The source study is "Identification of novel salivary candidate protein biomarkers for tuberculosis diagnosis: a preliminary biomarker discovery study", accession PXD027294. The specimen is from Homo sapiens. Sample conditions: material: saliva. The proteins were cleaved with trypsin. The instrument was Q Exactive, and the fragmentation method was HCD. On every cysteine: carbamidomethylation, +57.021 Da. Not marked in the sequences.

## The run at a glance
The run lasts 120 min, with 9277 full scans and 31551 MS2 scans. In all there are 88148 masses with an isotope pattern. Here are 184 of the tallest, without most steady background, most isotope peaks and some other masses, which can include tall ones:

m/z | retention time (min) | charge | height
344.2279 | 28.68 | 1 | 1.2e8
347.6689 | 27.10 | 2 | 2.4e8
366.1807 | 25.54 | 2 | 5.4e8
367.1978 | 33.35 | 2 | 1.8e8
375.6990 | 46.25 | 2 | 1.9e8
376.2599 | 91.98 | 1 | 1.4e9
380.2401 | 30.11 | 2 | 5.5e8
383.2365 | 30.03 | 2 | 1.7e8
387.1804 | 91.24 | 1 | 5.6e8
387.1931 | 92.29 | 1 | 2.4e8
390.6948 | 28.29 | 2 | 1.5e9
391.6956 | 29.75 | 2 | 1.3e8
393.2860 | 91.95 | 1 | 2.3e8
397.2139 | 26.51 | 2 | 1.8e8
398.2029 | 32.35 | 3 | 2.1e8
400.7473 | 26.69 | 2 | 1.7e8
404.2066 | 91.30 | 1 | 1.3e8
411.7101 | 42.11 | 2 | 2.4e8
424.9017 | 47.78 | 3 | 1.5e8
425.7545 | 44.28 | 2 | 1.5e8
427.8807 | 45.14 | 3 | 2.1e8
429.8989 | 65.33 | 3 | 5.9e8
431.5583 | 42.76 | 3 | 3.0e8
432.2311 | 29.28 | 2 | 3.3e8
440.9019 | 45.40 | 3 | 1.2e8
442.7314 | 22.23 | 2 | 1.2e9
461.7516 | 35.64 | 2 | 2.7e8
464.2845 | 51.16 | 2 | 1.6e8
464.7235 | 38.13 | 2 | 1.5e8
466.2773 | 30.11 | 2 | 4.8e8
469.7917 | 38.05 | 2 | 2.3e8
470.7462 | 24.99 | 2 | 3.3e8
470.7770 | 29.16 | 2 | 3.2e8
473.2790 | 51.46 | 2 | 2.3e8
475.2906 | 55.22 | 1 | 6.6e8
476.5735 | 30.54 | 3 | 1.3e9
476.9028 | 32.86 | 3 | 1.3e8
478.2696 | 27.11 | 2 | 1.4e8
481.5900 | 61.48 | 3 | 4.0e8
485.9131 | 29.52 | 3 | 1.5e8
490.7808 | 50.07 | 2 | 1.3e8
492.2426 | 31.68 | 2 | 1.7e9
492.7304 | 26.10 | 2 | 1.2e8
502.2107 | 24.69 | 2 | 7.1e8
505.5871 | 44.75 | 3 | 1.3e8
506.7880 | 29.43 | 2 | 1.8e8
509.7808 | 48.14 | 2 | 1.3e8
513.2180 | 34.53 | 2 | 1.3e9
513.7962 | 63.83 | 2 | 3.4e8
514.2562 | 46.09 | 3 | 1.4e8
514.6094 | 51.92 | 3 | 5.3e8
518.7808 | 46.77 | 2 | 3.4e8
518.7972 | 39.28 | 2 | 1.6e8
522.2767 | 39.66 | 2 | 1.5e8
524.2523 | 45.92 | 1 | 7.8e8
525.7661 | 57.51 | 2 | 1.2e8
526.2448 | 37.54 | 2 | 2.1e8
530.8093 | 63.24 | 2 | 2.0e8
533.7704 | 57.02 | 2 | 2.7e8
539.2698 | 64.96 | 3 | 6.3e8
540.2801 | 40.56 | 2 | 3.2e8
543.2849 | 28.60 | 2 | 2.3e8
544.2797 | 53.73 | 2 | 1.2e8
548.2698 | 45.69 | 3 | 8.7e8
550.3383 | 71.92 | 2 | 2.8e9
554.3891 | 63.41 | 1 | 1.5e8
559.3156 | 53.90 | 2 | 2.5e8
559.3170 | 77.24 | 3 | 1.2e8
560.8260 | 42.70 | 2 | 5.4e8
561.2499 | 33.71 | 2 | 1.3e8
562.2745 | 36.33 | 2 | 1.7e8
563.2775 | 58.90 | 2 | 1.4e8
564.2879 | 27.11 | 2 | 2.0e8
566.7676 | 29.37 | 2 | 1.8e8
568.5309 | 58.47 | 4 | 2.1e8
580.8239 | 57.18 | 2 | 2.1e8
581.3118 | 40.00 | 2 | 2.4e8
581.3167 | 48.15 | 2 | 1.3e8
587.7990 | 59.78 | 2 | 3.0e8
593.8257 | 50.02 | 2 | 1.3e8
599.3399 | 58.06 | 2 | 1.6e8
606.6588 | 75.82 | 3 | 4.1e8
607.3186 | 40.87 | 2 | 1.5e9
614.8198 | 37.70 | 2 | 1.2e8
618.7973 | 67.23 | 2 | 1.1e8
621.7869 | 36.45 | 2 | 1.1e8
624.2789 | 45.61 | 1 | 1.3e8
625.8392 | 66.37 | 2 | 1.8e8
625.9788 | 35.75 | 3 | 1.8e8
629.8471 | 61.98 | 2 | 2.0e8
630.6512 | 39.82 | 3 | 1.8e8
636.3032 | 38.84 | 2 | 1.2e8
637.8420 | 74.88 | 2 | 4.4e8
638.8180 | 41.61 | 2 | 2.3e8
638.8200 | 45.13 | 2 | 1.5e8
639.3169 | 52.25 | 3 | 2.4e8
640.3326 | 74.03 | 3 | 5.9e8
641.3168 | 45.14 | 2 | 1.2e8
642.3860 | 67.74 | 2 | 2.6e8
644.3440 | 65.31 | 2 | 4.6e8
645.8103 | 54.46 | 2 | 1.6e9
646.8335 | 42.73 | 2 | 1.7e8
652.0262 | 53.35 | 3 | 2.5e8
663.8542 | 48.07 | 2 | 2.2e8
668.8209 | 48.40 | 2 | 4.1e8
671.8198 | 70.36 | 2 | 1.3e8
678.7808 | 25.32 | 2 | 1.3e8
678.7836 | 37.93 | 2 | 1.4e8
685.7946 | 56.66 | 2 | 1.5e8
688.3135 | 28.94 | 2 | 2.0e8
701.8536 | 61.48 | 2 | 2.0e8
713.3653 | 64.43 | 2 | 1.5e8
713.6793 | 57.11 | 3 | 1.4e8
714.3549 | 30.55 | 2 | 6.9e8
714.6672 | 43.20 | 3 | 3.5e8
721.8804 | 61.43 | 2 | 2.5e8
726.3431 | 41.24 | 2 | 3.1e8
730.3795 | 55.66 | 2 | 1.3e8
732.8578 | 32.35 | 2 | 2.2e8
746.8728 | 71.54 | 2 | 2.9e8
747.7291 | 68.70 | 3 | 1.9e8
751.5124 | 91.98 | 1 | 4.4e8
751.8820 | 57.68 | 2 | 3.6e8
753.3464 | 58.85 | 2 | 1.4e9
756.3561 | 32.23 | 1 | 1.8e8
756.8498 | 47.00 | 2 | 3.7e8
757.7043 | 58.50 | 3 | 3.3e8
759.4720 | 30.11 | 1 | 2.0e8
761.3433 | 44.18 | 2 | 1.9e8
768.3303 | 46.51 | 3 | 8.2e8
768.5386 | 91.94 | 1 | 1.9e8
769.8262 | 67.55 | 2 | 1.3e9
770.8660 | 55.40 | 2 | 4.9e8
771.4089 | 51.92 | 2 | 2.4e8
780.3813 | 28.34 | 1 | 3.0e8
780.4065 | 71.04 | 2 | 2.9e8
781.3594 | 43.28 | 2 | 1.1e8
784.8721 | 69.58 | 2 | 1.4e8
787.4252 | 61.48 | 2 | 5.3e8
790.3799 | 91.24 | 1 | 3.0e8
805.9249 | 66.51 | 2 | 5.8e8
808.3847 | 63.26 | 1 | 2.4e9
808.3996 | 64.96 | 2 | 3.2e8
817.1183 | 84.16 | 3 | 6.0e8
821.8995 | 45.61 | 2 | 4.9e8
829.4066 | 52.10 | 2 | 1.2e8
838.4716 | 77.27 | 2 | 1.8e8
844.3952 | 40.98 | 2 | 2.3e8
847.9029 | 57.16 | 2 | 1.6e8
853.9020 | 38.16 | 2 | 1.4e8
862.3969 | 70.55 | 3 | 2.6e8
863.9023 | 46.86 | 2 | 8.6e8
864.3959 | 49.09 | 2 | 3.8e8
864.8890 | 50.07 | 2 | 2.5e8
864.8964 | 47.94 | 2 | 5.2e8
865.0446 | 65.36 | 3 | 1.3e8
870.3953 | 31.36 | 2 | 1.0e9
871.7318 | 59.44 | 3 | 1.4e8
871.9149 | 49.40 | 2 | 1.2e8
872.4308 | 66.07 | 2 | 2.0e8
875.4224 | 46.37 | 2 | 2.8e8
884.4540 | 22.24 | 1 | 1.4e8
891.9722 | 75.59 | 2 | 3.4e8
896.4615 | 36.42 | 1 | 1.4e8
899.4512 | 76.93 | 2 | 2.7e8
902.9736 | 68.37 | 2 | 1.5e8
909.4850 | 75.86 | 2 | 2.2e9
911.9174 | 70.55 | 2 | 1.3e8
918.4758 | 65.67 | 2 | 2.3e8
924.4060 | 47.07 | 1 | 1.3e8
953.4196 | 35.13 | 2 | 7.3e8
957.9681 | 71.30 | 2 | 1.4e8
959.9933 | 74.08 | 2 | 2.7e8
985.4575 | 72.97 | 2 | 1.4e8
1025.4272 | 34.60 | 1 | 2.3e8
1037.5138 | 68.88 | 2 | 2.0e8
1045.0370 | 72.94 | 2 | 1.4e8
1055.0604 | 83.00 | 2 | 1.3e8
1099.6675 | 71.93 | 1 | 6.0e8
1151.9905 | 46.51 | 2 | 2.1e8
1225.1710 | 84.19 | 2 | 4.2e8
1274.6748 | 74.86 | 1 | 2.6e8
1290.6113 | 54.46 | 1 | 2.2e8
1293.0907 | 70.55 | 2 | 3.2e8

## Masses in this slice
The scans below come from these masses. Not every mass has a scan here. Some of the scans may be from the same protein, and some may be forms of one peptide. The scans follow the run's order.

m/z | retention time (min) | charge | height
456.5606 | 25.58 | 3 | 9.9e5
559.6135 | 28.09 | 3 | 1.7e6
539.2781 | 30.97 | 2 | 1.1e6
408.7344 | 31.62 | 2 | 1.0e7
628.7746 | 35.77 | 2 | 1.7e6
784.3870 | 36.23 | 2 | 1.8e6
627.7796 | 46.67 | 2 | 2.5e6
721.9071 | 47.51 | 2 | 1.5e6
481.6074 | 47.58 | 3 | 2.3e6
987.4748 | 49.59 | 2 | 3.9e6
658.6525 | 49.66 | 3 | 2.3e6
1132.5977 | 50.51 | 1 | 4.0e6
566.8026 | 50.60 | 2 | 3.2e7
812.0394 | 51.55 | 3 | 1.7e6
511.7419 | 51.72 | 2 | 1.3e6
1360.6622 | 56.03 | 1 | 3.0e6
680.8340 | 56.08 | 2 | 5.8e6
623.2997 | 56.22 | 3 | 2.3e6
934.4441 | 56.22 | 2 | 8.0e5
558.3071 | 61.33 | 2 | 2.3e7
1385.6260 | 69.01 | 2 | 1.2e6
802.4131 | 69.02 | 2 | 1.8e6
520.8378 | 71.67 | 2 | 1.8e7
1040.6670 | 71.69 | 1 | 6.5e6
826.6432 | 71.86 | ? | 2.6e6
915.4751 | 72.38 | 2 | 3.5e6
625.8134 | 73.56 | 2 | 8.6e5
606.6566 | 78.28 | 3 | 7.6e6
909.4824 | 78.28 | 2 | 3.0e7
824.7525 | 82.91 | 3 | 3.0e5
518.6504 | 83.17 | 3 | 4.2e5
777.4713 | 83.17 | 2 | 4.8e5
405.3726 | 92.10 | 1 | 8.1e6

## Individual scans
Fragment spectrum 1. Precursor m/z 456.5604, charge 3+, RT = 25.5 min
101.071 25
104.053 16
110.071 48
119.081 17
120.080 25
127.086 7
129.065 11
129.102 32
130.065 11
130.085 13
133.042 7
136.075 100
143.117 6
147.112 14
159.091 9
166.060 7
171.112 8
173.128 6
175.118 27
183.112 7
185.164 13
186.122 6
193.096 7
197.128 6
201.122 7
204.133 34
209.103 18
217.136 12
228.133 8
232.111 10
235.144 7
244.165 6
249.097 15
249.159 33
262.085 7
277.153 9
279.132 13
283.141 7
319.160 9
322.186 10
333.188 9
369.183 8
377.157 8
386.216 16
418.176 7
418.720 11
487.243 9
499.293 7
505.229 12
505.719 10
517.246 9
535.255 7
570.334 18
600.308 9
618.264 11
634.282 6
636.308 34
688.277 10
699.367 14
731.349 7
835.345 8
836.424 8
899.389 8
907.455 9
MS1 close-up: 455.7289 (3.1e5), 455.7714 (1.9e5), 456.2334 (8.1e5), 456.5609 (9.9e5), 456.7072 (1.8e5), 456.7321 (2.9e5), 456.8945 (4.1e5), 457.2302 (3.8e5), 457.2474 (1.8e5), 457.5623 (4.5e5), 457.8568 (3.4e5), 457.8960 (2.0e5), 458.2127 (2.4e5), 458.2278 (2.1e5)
Sequence: GALVQHQEWDGK 99%
Identified fragments: imm H at 110.07, y2 at 204.13, y1-H2O at 129.10, a2 at 101.07, y1 at 147.11, y1-NH3 at 130.09, y8-H2O(2+) at 505.23, b2 at 129.07, y8-NH3(2+) at 505.72, y3 at 319.16, imm W at 159.09, y7 at 899.39, y5 at 634.28, y2-H2O at 186.12

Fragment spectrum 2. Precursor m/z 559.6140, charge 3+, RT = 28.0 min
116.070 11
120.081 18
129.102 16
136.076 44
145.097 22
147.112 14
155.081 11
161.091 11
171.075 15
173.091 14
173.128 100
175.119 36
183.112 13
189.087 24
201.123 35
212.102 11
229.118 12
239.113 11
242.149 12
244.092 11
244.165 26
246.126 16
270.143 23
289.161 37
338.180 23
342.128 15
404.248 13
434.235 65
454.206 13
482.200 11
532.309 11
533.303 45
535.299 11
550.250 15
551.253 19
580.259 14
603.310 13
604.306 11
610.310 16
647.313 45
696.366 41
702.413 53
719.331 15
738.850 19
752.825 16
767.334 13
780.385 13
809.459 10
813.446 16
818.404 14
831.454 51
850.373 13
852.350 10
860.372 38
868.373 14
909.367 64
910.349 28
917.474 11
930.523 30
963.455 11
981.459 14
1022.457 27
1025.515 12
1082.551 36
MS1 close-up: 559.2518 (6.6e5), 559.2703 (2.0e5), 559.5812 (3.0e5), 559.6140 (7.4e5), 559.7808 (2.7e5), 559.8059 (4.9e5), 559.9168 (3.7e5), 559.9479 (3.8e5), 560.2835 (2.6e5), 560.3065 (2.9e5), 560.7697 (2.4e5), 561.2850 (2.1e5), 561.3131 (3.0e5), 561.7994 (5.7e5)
Sequence: TVAEGHGDTLYVGTTR 99%
Identified fragments: a2 at 173.13, y4 at 434.24, y5 at 533.30, imm Y at 136.08, y6 at 696.37, y1 at 175.12, y10 at 1082.55, b2 at 201.12, a3 at 244.17, y14(2+) at 738.85, y11(2+) at 610.31, b10 at 981.46, b9 at 868.37, b9-H2O at 850.37, b2-H2O at 183.11, b8 at 767.33, y9 at 1025.52, b10-H2O at 963.46, y7 at 809.46

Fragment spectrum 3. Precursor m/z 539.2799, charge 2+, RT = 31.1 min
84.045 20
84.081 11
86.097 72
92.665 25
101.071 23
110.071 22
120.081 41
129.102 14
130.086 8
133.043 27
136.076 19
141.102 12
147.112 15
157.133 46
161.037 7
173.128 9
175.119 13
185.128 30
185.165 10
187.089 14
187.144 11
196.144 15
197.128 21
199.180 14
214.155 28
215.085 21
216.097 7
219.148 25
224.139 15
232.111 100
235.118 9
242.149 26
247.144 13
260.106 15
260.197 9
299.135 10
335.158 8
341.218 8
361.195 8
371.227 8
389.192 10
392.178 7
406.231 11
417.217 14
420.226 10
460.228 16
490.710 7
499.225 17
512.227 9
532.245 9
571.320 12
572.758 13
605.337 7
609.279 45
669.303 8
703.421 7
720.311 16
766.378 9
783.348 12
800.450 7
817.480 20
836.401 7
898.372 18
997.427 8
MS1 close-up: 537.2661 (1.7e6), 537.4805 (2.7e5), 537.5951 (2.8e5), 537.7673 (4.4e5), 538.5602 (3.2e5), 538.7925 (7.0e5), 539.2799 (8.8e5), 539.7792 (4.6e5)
Sequence: QLVQPGPHAM 70%
Identified fragments: imm L/I at 86.10, y6 at 609.28, a2 at 214.16, b2 at 242.15, a1 at 101.07, imm H at 110.07, imm Q-NH3 at 84.05, internal PGPHA at 460.23, y7-NH3 at 720.31, b2-H2O at 224.14, internal PGPH at 389.19, b8-H2O(2+) at 420.23, y5 at 512.23, b3 at 341.22, y8 at 836.40, b6-H2O at 605.34

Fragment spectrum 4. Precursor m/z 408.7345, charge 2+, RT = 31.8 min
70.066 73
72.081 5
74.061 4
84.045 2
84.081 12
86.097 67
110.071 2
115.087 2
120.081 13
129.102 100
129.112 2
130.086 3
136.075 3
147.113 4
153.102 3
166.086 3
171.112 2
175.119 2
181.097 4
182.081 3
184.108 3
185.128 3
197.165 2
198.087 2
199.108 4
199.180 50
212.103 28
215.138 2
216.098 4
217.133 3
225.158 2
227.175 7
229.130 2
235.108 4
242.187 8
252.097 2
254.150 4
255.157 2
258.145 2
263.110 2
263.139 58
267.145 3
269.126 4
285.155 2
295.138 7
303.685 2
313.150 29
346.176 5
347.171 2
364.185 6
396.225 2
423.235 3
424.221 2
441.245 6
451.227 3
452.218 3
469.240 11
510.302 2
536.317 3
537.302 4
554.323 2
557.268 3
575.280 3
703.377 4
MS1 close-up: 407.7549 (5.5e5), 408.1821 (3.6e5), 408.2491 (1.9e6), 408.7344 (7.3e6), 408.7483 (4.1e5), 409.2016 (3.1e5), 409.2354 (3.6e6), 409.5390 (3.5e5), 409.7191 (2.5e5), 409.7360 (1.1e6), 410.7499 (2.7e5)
Sequence: LKPNTPF 95%
Identified fragments: imm P at 70.07, imm L/I at 86.10, y2 at 263.14, internal PNT at 313.15, internal PN at 212.10, imm F at 120.08, imm K-NH3 at 84.08, b2 at 242.19, internal PNT-H2O at 295.14, y3 at 364.19, internal KPNT at 441.25, y3-H2O at 346.18, internal NT at 216.10, y6 at 703.38, b5-NH3 at 537.30, internal TP at 199.11, internal TP-H2O at 181.10, imm T at 74.06, y5 at 575.28, y1 at 166.09, y5-H2O at 557.27, internal PN-CO at 184.11, b5-H2O at 536.32, internal TP-CO at 171.11, b5 at 554.32, b2-NH3 at 225.16, internal NT-H2O at 198.09

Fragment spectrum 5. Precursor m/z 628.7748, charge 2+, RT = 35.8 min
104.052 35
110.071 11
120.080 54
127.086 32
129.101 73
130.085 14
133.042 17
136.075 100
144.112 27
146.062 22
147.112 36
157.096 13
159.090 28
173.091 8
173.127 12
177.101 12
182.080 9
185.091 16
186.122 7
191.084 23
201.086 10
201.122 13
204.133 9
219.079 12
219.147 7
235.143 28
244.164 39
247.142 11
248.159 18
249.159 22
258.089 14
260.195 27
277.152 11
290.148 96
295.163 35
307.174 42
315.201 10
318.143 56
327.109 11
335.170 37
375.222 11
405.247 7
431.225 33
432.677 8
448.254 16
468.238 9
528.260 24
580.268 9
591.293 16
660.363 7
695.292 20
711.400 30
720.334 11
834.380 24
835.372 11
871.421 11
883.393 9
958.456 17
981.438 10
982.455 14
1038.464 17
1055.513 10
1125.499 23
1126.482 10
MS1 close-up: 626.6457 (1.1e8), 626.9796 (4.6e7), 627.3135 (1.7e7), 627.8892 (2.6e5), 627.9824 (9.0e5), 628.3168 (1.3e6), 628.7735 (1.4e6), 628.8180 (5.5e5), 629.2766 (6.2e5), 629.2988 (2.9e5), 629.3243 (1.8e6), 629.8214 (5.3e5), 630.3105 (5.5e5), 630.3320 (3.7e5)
Sequence: MSGFNETDDLK 99%
Identified fragments: y1-H2O at 129.10, imm F at 120.08, y1 at 147.11, imm M at 104.05, y2 at 260.20, y7 at 834.38, a2 at 191.08, y10 at 1125.50, y9 at 1038.46, y5 at 591.29, b3-H2O at 258.09, y1-NH3 at 130.09, b2 at 219.08, y3 at 375.22, y6 at 720.33, y8 at 981.44

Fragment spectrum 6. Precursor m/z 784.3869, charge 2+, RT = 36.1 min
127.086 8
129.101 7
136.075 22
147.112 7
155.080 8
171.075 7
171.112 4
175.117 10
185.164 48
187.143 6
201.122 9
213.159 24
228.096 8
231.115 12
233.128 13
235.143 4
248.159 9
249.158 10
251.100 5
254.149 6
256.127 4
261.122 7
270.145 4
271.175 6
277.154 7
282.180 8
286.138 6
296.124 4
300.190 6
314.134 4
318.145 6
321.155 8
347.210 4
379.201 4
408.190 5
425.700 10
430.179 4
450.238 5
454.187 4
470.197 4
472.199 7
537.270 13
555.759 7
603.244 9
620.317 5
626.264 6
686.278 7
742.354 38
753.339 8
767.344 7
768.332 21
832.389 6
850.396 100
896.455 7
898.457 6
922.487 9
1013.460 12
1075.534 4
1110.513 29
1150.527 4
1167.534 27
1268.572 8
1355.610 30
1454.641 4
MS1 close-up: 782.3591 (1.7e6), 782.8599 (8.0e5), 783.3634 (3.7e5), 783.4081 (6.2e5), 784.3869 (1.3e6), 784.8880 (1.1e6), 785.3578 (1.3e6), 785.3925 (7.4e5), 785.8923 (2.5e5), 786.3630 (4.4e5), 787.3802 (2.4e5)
Sequence: IVSTGPYPSESAMTK 99%
Identified fragments: y8 at 850.40, a2 at 185.16, y13 at 1355.61, y10 at 1110.51, y11 at 1167.53, b2 at 213.16, imm Y at 136.08, y5 at 537.27, internal PY-CO at 233.13, y9 at 1013.46, y8(2+) at 425.70, y2 at 248.16, internal PSESAM at 603.24, y7 at 753.34, internal GP at 155.08, internal GP-CO at 127.09, b3-H2O at 282.18, y12 at 1268.57, y1-H2O at 129.10, internal PY at 261.12, y1 at 147.11, y10(2+) at 555.76, y8-H2O at 832.39, b3 at 300.19, internal GPY at 318.15, y4 at 450.24, internal TGP at 256.13, internal PSE-H2O at 296.12, internal PSE at 314.13, y3 at 379.20

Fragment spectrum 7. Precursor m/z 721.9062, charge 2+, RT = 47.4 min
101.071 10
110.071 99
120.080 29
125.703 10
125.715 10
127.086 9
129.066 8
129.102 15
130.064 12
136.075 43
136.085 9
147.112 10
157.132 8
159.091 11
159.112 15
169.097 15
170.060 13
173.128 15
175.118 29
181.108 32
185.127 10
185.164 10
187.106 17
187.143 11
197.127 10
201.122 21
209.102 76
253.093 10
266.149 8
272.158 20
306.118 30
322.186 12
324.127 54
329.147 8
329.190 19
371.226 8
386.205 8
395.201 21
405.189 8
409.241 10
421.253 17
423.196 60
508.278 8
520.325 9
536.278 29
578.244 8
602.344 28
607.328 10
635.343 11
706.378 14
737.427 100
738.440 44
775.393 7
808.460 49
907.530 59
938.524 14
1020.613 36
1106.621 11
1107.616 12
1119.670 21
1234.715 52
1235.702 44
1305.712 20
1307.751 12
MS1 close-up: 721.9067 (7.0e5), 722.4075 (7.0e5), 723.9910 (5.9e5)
Sequence: HADVIVAPPTLPGR 99%
Identified fragments: y7 at 737.43, imm H at 110.07, b2 at 209.10, b4 at 423.20, y9 at 907.53, b3 at 324.13, y12 at 1234.72, y8 at 808.46, y10 at 1020.61, a2 at 181.11, b3-H2O at 306.12, y1 at 175.12, b5 at 536.28, y11 at 1119.67, a4 at 395.20, y3 at 329.19, internal AP at 169.10, b7 at 706.38, b6 at 635.34, internal PPTL at 409.24, internal APP at 266.15, b4-H2O at 405.19

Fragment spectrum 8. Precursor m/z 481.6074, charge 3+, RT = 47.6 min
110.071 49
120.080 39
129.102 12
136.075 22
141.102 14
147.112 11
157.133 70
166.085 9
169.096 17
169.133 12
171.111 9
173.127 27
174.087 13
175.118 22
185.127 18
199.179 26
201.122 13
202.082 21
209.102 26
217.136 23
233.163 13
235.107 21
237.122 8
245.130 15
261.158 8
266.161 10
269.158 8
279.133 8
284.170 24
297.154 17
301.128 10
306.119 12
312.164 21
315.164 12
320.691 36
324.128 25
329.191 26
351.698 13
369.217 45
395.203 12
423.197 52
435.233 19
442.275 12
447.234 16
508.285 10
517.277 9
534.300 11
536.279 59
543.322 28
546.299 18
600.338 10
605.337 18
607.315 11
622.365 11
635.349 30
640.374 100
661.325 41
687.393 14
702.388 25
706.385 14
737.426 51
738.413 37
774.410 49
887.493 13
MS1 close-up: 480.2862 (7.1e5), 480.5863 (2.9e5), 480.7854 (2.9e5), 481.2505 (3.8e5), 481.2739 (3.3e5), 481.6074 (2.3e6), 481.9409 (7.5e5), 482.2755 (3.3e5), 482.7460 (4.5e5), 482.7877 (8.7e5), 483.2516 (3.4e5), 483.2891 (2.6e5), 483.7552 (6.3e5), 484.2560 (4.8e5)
The same neutral mass as scan 7, in a different charge state and at about the same time. Shared peaks include scan 7's b3, b4, b5, b6, b7, y1, y3 and y7.
Sequence: HADVIVAPPTLPGR 99%
Identified fragments: y6 at 640.37, b5 at 536.28, b4 at 423.20, y7 at 737.43, imm H at 110.07, y7(2+) at 369.22, y6(2+) at 320.69, b6 at 635.35, y5 at 543.32, y3 at 329.19, b2 at 209.10, b3 at 324.13, y1 at 175.12, y3-NH3 at 312.16, internal AP at 169.10, b7 at 706.39, internal AP-CO at 141.10, y4 at 442.28, b3-H2O at 306.12, a4 at 395.20, y6-H2O at 622.37, a5 at 508.29, internal VA at 171.11

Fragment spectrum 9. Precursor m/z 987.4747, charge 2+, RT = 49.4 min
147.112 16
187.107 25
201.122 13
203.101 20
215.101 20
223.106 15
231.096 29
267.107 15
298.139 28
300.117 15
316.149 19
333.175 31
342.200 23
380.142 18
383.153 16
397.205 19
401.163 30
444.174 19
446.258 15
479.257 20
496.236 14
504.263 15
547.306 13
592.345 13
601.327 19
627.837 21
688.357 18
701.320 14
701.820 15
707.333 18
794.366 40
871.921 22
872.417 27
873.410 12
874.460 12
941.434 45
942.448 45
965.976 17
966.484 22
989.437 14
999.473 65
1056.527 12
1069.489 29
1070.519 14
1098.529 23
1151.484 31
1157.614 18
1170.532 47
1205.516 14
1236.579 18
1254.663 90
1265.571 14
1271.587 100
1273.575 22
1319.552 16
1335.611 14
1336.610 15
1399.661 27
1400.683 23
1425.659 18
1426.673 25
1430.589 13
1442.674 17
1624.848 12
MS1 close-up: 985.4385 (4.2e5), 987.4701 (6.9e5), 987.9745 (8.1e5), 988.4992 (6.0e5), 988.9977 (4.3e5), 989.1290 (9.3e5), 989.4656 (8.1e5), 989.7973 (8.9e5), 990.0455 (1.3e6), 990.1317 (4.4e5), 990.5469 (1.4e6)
Sequence: TESTLK[+43.0058]TTQFSCTLGEK 90%
Identified fragments: y11 at 1271.59, y10 at 1170.53, y8 at 941.43, y7 at 794.37, y3 at 333.18, b4-H2O at 401.16, y9 at 1069.49, b2 at 231.10, y15(2+) at 872.42, y12-NH3 M+1 at 1426.67, a2 at 203.10, y3-NH3 at 316.15, y12-NH3 at 1425.66, y6 at 707.33, y12 at 1442.67, y1 at 147.11, y4 at 446.26, b3-H2O at 300.12, y5 at 547.31

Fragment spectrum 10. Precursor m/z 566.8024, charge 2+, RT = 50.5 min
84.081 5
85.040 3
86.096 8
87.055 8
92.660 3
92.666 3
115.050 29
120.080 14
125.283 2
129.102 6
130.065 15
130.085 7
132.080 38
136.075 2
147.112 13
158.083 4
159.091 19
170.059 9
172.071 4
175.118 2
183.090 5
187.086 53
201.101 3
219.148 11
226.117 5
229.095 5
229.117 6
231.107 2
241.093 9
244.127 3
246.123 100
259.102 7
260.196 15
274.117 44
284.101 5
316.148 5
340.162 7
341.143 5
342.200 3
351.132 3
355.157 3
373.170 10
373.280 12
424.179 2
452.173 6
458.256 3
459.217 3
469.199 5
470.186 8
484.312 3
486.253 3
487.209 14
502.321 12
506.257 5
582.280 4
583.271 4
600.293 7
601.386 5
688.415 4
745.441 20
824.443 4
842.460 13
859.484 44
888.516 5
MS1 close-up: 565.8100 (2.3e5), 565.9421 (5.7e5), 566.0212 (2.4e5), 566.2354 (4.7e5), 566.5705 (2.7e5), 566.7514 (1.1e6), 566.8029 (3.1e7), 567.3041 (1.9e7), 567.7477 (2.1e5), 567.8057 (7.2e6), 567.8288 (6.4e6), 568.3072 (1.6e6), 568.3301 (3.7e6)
Sequence: SWNGSVEILK 99%
Identified fragments: a2 at 246.12, y8 at 859.48, b2 at 274.12, y7 at 745.44, imm W at 159.09, y2 at 260.20, y8-NH3 at 842.46, y1 at 147.11, y4 at 502.32, y3 at 373.28, internal GSVE at 373.17, internal NGS-H2O at 241.09, imm L/I at 86.10, imm N at 87.06, y1-NH3 at 130.09, internal NGS at 259.10, internal VE at 229.12, y1-H2O at 129.10, y5 at 601.39, internal GSV-H2O at 226.12, imm K-NH3 at 84.08, internal SVE at 316.15, internal NG at 172.07, y6 at 688.42, y4-H2O at 484.31, internal VEI at 342.20, internal GSV at 244.13

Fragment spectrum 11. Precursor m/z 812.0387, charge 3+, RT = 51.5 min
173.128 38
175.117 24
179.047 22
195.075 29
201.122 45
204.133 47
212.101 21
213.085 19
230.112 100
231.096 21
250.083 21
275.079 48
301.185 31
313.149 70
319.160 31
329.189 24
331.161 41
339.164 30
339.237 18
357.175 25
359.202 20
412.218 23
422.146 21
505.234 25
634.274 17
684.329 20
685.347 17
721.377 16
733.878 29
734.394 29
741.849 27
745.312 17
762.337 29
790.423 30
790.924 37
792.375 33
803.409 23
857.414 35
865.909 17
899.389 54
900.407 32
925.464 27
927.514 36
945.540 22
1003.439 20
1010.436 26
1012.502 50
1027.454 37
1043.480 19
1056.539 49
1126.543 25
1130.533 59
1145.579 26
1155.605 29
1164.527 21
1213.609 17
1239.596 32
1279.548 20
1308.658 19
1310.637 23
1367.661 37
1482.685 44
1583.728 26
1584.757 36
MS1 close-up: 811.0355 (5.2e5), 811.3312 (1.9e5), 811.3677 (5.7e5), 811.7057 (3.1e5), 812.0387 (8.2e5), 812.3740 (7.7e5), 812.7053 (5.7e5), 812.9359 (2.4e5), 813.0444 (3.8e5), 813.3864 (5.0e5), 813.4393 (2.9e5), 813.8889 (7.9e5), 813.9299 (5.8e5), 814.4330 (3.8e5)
Relative to scan 1, this peptide measures about 1066.43 Da heavier. Recurring here: that scan's y2, y3, y5 and y7.
Sequence: TQTVCNFTDGALVQHQEWDGK 99%
Identified fragments: b2 at 230.11, b3-H2O at 313.15, y7 at 899.39, internal CN at 275.08, y2 at 204.13, internal TV at 201.12, y13 at 1482.69, b3 at 331.16, internal TV-CO at 173.13, y12 at 1367.66, y8 at 1027.45, y14(2+) at 792.38, y10 at 1239.60, y3 at 319.16, y6 at 762.34, y13(2+) at 741.85, y14 at 1583.73, y8-NH3 at 1010.44, y9 at 1126.54, y4 at 505.23, internal DGAL at 357.18, b4-H2O at 412.22, y11 at 1310.64, internal CNF at 422.15, b2-H2O at 212.10, y12(2+) at 684.33, y18-H2O(2+) at 1043.48, b2-NH3 at 213.09, y15(2+) at 865.91, y6-NH3 at 745.31, y5 at 634.27

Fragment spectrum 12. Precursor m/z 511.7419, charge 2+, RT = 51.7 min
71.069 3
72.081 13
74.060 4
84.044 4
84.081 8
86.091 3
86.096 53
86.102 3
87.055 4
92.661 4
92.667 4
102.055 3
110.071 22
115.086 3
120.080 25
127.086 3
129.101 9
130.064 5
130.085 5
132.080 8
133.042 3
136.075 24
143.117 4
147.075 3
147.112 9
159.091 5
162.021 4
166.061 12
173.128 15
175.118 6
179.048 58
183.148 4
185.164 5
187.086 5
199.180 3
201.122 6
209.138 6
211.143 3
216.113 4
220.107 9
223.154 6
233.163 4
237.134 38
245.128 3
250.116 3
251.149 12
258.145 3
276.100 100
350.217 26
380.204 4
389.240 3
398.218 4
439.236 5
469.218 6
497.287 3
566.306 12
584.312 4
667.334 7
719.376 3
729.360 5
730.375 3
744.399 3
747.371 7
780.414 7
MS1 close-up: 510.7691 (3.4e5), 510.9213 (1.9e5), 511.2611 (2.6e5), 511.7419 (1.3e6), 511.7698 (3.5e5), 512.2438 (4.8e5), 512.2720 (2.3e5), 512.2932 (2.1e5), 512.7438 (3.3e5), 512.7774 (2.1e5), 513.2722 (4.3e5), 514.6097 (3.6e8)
Sequence: VHLFSYPC 99%
Identified fragments: y2 at 276.10, y1 at 179.05, imm L/I at 86.10, b2 at 237.13, b3 at 350.22, imm F at 120.08, imm Y at 136.08, imm H at 110.07, imm V at 72.08, b5-H2O at 566.31, internal HL at 251.15, b6 at 747.37, internal HL-CO at 223.15, a2 at 209.14, b5 at 584.31, internal HLF at 398.22, b4 at 497.29, imm C(cam) at 133.04

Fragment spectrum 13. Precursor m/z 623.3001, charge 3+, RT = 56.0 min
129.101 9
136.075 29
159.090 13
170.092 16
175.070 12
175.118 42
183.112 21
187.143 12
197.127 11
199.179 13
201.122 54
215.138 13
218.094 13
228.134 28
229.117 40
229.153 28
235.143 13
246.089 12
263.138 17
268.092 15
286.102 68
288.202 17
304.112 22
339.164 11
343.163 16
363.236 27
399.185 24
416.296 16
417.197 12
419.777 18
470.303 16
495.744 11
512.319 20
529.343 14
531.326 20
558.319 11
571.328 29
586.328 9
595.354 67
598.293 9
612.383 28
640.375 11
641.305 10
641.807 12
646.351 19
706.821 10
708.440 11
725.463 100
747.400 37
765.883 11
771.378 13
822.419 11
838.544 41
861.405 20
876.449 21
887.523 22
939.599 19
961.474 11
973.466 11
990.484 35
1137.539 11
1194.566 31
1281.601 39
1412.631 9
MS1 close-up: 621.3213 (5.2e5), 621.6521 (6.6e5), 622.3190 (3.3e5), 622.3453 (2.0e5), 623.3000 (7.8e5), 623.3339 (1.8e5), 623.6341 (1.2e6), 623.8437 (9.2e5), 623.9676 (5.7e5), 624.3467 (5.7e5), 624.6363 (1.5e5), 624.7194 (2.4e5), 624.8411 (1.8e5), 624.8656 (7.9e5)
Sequence: IDINMSGFNETDDLKR 99%
Identified fragments: a2 at 201.12, y1 at 175.12, b2 at 229.12, y11 at 1281.60, y6 at 747.40, y8 at 990.48, y10 at 1194.57, y7 at 876.45, y4 at 531.33, y5 at 646.35, y3 at 416.30, y11(2+) M+1 at 641.81, y8-NH3 at 973.47, y9 at 1137.54, y8(2+) at 495.74, y11(2+) at 641.31, y12(2+) at 706.82, y12 at 1412.63

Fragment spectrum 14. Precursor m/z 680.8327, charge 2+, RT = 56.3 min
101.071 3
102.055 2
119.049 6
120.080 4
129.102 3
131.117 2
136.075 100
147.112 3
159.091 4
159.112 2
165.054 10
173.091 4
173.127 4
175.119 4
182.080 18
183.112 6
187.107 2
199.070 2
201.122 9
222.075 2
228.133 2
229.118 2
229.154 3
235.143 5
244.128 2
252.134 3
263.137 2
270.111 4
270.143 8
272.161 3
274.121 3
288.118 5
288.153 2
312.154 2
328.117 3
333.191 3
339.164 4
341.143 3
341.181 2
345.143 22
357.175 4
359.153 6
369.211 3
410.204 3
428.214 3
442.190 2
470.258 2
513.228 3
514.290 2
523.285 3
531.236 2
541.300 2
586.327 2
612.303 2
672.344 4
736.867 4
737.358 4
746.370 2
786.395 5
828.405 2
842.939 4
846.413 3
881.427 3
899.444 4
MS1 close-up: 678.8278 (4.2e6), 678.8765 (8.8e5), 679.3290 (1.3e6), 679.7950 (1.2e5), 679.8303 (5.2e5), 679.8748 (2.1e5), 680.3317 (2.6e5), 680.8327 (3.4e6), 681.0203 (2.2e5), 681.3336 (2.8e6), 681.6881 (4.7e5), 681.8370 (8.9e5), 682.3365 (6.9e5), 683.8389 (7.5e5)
Sequence: LSSVTAADTAVYY 85%
Identified fragments: imm Y at 136.08, y2 at 345.14, y1 at 182.08, b2 at 201.12, b3-H2O at 270.14, b2-H2O at 183.11, internal TAAD at 359.15, internal VY-CO at 235.14, internal ADT at 288.12, internal TA at 173.09, a2 at 173.13, b10-H2O at 899.44, internal VTA at 272.16, b4-H2O at 369.21, b9 at 846.41, b9-H2O at 828.41, internal TAA at 244.13, internal VY at 263.14, internal SV-CO at 159.11, b5-H2O at 470.26, b6-H2O at 541.30, internal SV at 187.11, b3 at 288.15

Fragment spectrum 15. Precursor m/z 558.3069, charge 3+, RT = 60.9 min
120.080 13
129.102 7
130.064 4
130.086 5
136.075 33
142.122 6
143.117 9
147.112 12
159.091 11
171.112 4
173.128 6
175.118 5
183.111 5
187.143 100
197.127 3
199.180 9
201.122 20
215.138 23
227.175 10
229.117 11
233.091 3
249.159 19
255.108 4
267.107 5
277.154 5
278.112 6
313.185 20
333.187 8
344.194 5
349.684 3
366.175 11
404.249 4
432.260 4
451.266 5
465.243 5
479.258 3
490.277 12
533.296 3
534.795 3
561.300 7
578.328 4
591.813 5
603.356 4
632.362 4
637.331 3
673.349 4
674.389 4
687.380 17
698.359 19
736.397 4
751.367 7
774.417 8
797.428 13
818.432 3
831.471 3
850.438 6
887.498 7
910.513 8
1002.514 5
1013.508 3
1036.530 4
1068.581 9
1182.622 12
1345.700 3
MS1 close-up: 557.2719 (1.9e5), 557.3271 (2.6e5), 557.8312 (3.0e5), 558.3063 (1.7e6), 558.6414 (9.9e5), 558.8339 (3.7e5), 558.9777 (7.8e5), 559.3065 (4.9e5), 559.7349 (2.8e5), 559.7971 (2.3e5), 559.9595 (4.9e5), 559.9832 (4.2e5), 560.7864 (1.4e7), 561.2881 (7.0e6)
Sequence: TIIYNGTLVHEVWK 99%
Identified fragments: a2 at 187.14, imm Y at 136.08, b2 at 215.14, internal EV-CO at 201.12, internal IY-CO at 249.16, y5 at 698.36, y6 at 797.43, y1 at 147.11, y10 at 1182.62, internal VHE at 366.18, imm W at 159.09, internal EV at 229.12, internal II at 227.18, y9 at 1068.58, internal II-CO at 199.18, y7 at 910.51, y2 at 333.19, y1-H2O at 129.10, y4 at 561.30, internal YN at 278.11, y1-NH3 at 130.09, y10(2+) at 591.81, internal IY at 277.15, internal VHEV at 465.24, internal HE at 267.11, internal TLVH at 451.27, y11(2+) at 673.35, y3 at 432.26, y5(2+) at 349.68, y9(2+) at 534.80, internal LVHE at 479.26, b2-H2O at 197.13, y11 at 1345.70

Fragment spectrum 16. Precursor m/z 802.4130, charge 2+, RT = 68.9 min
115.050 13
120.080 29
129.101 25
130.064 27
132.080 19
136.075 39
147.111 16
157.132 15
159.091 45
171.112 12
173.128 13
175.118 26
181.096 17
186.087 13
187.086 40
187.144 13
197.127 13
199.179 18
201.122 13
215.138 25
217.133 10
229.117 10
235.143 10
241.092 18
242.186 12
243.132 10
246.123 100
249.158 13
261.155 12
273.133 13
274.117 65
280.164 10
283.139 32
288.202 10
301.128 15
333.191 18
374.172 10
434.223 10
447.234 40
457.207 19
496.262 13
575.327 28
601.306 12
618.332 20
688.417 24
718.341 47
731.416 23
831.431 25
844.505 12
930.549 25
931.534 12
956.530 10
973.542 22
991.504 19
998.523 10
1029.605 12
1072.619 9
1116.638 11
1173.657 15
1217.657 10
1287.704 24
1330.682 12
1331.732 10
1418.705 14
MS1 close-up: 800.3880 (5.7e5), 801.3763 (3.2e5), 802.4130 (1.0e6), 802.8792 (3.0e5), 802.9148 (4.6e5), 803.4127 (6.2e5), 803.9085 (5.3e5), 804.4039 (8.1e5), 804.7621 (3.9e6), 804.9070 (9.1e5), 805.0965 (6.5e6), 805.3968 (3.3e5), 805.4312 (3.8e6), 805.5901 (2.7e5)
Against scan 10, the neutral mass is about 471.22 Da heavier. The peaks in common include scan 10's b2 and y1. Moved by the same mass: scan 10's y2 to 731.42 (y5 here), y3 to 844.51 (y6 here), y4 to 973.54 (y7 here), y5 to 1072.62 (y8 here).
Sequence: SWNGSVEILK[+43.0058]NWK 90%
Identified fragments: a2 at 246.12, b2 at 274.12, imm W at 159.09, y3 at 447.23, y1-H2O at 129.10, y5 at 731.42, y7 at 973.54, y4 at 618.33, y2 at 333.19, y1 at 147.11, y6 at 844.51, y4-NH3 at 601.31, y8 at 1072.62

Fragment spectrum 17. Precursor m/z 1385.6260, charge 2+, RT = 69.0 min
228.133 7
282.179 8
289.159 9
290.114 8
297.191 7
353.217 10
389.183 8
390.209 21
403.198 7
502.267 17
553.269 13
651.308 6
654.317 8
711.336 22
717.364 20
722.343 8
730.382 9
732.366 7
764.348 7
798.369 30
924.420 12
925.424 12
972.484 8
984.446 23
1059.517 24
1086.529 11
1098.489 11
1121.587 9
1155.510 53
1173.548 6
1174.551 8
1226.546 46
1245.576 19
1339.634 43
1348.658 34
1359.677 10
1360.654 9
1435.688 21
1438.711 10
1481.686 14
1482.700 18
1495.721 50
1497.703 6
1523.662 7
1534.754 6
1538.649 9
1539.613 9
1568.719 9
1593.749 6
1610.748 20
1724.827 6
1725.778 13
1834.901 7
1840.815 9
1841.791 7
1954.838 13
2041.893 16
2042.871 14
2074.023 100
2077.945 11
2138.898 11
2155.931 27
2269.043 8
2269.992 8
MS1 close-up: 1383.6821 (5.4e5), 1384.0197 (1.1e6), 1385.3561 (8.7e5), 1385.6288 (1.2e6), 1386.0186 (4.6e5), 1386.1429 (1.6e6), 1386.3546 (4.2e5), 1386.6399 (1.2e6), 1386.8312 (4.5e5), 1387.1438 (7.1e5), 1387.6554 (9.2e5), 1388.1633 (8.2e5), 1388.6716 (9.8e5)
Sequence: VLSAMINSNDDN[+0.9840]GVLAGNWSGTYTGGR 90%
Identified fragments: y11 at 1155.51, y15 at 1495.72, y12 at 1226.55, y13 at 1339.63, y8 at 798.37, y21 at 2155.93, y9 at 984.45, y7 at 711.34, y4 at 390.21, y16 at 1610.75, b5 at 502.27, y20 at 2041.89, y17 at 1725.78, y19 at 1954.84, y5 at 553.27, y21-NH3 at 2138.90, y10 at 1098.49, y14 at 1438.71, b4-H2O at 353.22, y3 at 289.16, y18 at 1840.82, b3-H2O at 282.18, internal SAM at 290.11, y6 at 654.32, internal LSAM at 403.20, internal IN at 228.13

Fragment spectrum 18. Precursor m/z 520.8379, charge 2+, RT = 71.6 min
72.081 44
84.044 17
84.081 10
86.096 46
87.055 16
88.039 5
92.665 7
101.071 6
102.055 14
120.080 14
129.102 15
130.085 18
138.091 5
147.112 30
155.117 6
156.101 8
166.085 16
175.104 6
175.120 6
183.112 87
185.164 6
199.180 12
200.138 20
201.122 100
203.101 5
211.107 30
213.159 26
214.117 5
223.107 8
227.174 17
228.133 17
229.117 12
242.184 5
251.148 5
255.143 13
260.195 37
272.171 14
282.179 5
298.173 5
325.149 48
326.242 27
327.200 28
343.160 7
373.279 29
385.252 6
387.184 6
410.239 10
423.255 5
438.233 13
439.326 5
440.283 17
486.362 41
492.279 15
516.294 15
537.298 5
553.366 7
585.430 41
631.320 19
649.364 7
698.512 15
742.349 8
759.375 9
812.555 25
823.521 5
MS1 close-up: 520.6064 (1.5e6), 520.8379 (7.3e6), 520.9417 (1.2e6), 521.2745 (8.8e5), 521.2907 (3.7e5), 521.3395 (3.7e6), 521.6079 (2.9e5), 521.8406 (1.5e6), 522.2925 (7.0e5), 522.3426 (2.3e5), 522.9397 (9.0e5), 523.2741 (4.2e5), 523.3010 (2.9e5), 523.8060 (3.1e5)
Sequence: EVNLVLLLK 99%
Identified fragments: a2 at 201.12, b3-H2O at 325.15, imm L/I at 86.10, imm V at 72.08, y4 at 486.36, y5 at 585.43, y2 at 260.20, b2-H2O at 211.11, y1 at 147.11, y3 at 373.28, internal VNL at 327.20, internal LVL at 326.24, internal LV at 213.16, y7 at 812.56, internal NL-CO at 200.14, y1-NH3 at 130.09, imm E-H2O at 84.04, internal NL at 228.13, internal LL at 227.17, internal NLVL at 440.28, imm N at 87.06, y6 at 698.51, y1-H2O at 129.10, a1 at 102.06, b4-H2O at 438.23, b2 at 229.12, internal LL-CO at 199.18, imm K-NH3 at 84.08, b3 at 343.16, internal LV-CO at 185.16, internal VN at 214.12, internal LVLL at 439.33, y2-H2O at 242.18, b5-H2O at 537.30
Another precursor seems to contribute: TTLTGLDVQDMLPR (3+), giving b2 at 203.10, y2 at 272.17, y3 at 385.25, y4 at 516.29, y5 at 631.32, y6 at 759.38

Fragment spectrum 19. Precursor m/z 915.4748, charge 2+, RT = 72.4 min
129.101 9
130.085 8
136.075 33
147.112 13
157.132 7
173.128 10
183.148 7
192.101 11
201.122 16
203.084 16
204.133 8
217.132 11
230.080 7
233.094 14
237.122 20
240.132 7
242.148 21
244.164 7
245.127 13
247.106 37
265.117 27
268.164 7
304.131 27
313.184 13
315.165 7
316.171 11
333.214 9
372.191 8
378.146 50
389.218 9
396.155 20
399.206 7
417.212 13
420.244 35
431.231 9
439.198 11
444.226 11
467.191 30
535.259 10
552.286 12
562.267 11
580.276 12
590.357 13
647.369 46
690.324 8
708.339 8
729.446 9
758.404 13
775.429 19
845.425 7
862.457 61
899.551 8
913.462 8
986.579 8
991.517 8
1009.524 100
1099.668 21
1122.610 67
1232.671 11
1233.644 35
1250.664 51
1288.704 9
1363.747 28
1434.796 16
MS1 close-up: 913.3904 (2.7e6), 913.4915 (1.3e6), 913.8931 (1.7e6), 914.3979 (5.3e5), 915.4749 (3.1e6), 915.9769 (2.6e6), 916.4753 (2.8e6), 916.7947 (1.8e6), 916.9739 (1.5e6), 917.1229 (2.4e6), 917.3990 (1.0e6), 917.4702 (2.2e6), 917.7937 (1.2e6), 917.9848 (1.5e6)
Sequence: YTMALQIFSQGGISSVK 99%
Identified fragments: y10 at 1009.52, y11 at 1122.61, y9 at 862.46, y12 at 1250.66, b3-H2O at 378.15, y7 at 647.37, b2-H2O at 247.11, y4 at 420.24, y12-NH3 at 1233.64, imm Y at 136.08, b4 at 467.19, y13 at 1363.75, b2 at 265.12, internal TMA at 304.13, internal LQ at 242.15, a2 at 237.12, b3 at 396.16, y8 at 775.43, internal MA at 203.08, internal IS at 201.12, y14 at 1434.80, internal TM at 233.09, internal TMAL at 417.21, internal ALQ at 313.18, y6 at 590.36, y1 at 147.11, y8-NH3 at 758.40, b5 at 580.28, a5 at 552.29, b5-H2O at 562.27, y12-H2O at 1232.67, internal MALQ at 444.23, a4 at 439.20, internal IS-CO at 173.13, y3 at 333.21, internal QIF at 389.22, y1-H2O at 129.10, y1-NH3 at 130.09, b6-H2O at 690.32, y10-H2O at 991.52, b6 at 708.34, y9-NH3 at 845.43, internal GGIS at 315.17

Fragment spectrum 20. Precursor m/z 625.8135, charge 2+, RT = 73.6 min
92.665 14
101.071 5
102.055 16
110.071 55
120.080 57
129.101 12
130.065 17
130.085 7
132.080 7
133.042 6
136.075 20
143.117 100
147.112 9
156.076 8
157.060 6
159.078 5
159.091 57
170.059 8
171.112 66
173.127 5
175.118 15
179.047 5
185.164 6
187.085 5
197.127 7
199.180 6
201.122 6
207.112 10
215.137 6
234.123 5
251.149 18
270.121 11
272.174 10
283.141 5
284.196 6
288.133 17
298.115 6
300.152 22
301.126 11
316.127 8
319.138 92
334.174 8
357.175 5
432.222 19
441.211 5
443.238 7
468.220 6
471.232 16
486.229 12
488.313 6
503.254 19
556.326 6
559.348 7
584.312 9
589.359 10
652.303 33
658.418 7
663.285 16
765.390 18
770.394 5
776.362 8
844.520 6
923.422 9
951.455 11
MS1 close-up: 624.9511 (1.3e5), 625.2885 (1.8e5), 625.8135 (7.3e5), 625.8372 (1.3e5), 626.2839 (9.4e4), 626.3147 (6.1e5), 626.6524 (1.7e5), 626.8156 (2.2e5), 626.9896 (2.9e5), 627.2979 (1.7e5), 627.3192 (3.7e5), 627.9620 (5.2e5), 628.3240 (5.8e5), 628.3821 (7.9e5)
Sequence: GLEWIGYIYH 99%
Identified fragments: a2 at 143.12, y2 at 319.14, b2 at 171.11, imm W at 159.09, imm H at 110.07, y5 at 652.30, b3 at 300.15, imm Y at 136.08, y3 at 432.22, y6 at 765.39, internal EW-CO at 288.13, imm E at 102.06, b4 at 486.23, y2-H2O at 301.13, y7 at 951.46, internal EW at 316.13, y1 at 156.08, internal IGY at 334.17, b4-H2O at 468.22, internal EW-H2O at 298.12

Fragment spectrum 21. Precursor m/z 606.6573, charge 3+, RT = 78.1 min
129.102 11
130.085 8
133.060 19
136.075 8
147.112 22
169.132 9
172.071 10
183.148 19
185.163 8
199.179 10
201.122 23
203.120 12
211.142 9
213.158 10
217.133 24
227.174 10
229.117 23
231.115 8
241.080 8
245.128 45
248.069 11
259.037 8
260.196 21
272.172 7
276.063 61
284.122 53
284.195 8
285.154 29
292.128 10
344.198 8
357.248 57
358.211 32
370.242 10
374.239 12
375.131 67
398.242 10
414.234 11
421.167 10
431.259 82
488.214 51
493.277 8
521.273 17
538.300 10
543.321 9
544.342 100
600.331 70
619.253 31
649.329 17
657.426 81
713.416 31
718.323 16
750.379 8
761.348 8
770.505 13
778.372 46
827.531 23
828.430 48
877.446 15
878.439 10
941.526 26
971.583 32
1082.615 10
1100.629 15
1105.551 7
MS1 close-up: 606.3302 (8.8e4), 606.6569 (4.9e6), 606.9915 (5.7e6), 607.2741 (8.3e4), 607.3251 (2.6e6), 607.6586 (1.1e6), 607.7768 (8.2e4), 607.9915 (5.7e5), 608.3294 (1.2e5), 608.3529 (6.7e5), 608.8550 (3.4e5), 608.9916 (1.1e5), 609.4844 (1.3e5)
Sequence: DCVLMVEGSGLLLGNLK 99%
Identified fragments: y5 at 544.34, y4 at 431.26, y6 at 657.43, b3 at 375.13, b2 at 276.06, b4 at 488.21, y10 at 971.58, b5 at 619.25, internal LGN at 285.15, internal VE-CO at 201.12, y8 at 827.53, internal VE at 229.12, y1 at 147.11, y2 at 260.20, b6 at 718.32, y11 at 1100.63, y7 at 770.51, internal MV-CO at 203.12, y3 at 374.24, a2 at 248.07, y1-H2O at 129.10, y4-NH3 at 414.23, internal LL-CO at 199.18, internal GN at 172.07, y11-H2O at 1082.62, internal VL at 213.16, internal LL at 227.17, internal GLL at 284.20, y1-NH3 at 130.09, internal VL-CO at 185.16, internal VLM at 344.20, internal MV at 231.12

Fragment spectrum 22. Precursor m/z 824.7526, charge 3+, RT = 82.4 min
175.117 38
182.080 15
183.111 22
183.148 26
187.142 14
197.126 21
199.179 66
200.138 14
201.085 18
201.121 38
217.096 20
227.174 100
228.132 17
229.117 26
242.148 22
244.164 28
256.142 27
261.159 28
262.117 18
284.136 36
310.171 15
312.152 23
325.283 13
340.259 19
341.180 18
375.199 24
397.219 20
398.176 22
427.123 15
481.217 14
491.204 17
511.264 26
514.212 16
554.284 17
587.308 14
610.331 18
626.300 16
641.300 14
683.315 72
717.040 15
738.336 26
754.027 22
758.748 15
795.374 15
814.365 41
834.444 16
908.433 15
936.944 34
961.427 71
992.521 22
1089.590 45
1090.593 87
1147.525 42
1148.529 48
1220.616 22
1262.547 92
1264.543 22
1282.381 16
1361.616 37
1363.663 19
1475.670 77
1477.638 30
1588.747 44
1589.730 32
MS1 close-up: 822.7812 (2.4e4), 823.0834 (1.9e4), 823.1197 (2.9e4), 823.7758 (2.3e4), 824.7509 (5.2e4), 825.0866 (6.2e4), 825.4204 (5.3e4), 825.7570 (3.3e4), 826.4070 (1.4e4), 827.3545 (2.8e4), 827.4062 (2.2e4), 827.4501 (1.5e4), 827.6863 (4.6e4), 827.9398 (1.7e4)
Sequence: ILLFNPWLNVDSVFMGNHAER 99%
Identified fragments: b2 at 227.17, y11 at 1262.55, y13 at 1475.67, y6 at 683.32, y8 at 961.43, a2 at 199.18, y10 M+1 at 1148.53, y14 at 1588.75, y10 at 1147.53, y7 at 814.37, y1 at 175.12, y12 at 1361.62, internal PW at 284.14, internal LF at 261.16, internal PW-CO at 256.14, internal NPWL at 511.26, y13(2+) at 738.34, y3 at 375.20, internal PWL at 397.22, b3 at 340.26, internal FN at 262.12, internal PWLNV at 610.33, internal AE at 201.09, internal LN at 228.13, y5 at 626.30, internal LN-CO at 200.14, y8(2+) at 481.22

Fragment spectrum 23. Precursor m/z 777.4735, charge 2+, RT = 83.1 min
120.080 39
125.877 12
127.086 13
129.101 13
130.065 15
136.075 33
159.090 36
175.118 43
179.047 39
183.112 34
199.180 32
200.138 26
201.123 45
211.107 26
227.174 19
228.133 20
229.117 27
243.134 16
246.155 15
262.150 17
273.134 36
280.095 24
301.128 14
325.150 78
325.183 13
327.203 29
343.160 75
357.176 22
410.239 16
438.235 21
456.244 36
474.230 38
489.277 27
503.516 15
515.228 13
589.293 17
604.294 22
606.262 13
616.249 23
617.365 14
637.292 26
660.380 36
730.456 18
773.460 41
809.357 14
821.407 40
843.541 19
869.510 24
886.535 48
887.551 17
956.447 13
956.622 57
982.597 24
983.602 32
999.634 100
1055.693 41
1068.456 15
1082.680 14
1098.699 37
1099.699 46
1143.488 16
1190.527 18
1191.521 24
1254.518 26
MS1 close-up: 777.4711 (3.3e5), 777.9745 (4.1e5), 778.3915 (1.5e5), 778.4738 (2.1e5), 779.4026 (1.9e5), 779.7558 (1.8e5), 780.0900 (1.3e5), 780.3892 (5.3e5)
Compared with scan 18, this peptide measures about 513.27 Da heavier. Recurring here: scan 18's b2 and b3. Moved by the same mass: that scan's y1 to 660.38 (y5 here), y2 to 773.46 (y6 here), y3 to 886.54 (y7 here), y4 to 999.63 (y8 here), y5 to 1098.70 (y9 here).
Sequence: EVNLVLLLK[+43.0058]NLSR 90%
Identified fragments: y8 at 999.63, b3-H2O at 325.15, b3 at 343.16, y7 at 886.54, y9 M+1 at 1099.70, a2 at 201.12, y1 at 175.12, y6 at 773.46, y9 at 1098.70, y5 at 660.38, b4 at 456.24, internal VNL at 327.20, b2 at 229.12, y4 at 489.28, b2-H2O at 211.11, y7-NH3 at 869.51, y8-NH3 at 982.60, b4-H2O at 438.24, y2 at 262.15

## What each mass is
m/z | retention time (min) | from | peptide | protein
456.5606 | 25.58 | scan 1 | GALVQHQEWDGK | FABP5 (or a close relative)
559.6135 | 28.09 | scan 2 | TVAEGHGDTLYVGTTR | EML2
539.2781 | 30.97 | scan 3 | QLVQPGPHAM (uncertain) | PRSS27, if the peptide is right
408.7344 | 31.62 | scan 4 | LKPNTPF | TGM3
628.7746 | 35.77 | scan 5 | MSGFNETDDLK | PLS3
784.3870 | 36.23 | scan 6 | IVSTGPYPSESAMTK | TGM3
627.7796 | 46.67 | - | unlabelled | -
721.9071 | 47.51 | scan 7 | HADVIVAPPTLPGR | CLCA4
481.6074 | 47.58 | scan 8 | HADVIVAPPTLPGR | CLCA4
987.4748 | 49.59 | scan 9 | TESTLK[+43.0058]TTQFSCTLGEK | FABP5
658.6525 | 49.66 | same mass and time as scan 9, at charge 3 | TESTLK[+43.0058]TTQFSCTLGEK | FABP5
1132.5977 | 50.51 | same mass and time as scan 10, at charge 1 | SWNGSVEILK | TGM3
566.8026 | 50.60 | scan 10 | SWNGSVEILK | TGM3
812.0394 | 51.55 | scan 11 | TQTVCNFTDGALVQHQEWDGK | FABP5 (or a close relative)
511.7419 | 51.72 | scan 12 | VHLFSYPC | EML2 (or a close relative)
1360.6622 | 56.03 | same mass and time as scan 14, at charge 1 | LSSVTAADTAVYY | IGHV4-30-2 (or a close relative)
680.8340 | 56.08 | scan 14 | LSSVTAADTAVYY | IGHV4-30-2 (or a close relative)
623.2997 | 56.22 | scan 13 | IDINMSGFNETDDLKR | PLS3
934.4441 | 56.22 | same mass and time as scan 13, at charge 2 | IDINMSGFNETDDLKR | PLS3
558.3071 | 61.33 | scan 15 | TIIYNGTLVHEVWK | TGM3
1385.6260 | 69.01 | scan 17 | VLSAMINSNDDN[+0.9840]GVLAGNWSGTYTGGR | TGM3
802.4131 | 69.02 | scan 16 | SWNGSVEILK[+43.0058]NWK | TGM3
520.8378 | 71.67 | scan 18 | EVNLVLLLK | TGM3
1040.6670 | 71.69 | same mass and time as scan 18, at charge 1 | EVNLVLLLK | TGM3
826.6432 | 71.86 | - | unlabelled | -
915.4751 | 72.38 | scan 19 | YTMALQIFSQGGISSVK | TGM3
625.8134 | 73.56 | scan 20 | GLEWIGYIYH | IGHV4-30-2
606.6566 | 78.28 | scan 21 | DCVLMVEGSGLLLGNLK | TGM3
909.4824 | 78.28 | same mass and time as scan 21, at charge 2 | DCVLMVEGSGLLLGNLK | TGM3
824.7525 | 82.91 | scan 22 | ILLFNPWLNVDSVFMGNHAER | TGM3
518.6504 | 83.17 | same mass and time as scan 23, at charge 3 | EVNLVLLLK[+43.0058]NLSR | TGM3
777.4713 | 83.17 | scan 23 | EVNLVLLLK[+43.0058]NLSR | TGM3
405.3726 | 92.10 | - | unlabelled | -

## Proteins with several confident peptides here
- Scans 1, 9 and 11: 3 peptides of Fatty acid-binding protein 5 (FABP5, Q01469). These scans cover residues 56-72 and 83-103 of its 135 residues. 2 of the peptides could also come from a close relative.
- Scans 2 and 12: 2 peptides of Echinoderm microtubule-associated protein-like 2 (EML2, O95834). These scans cover residues 342-357 and 597-604 of its 649 residues. 1 of the peptides could also come from a close relative.
- Scans 4, 6, 10, 15, 16, 17, 18, 19, 21, 22 and 23: 11 peptides of Protein-glutamine gamma-glutamyltransferase E (TGM3, Q08188). These scans cover residues 57-71, 111-127, 132-152, 219-245, 249-261, 460-466, 498-510, 523-536 and 627-643 of its 693 residues.
- Scans 5 and 13: 2 peptides of Plastin-3 (PLS3, P13797). These scans cover residues 321-336 of its 630 residues.
- Scans 14 and 20: 2 peptides of Immunoglobulin heavy variable 4-30-2 (IGHV4-30-2, A0A087WSY4). These scans cover residues 65-74 and 103-115 of its 118 residues. 1 of the peptides could also come from a close relative.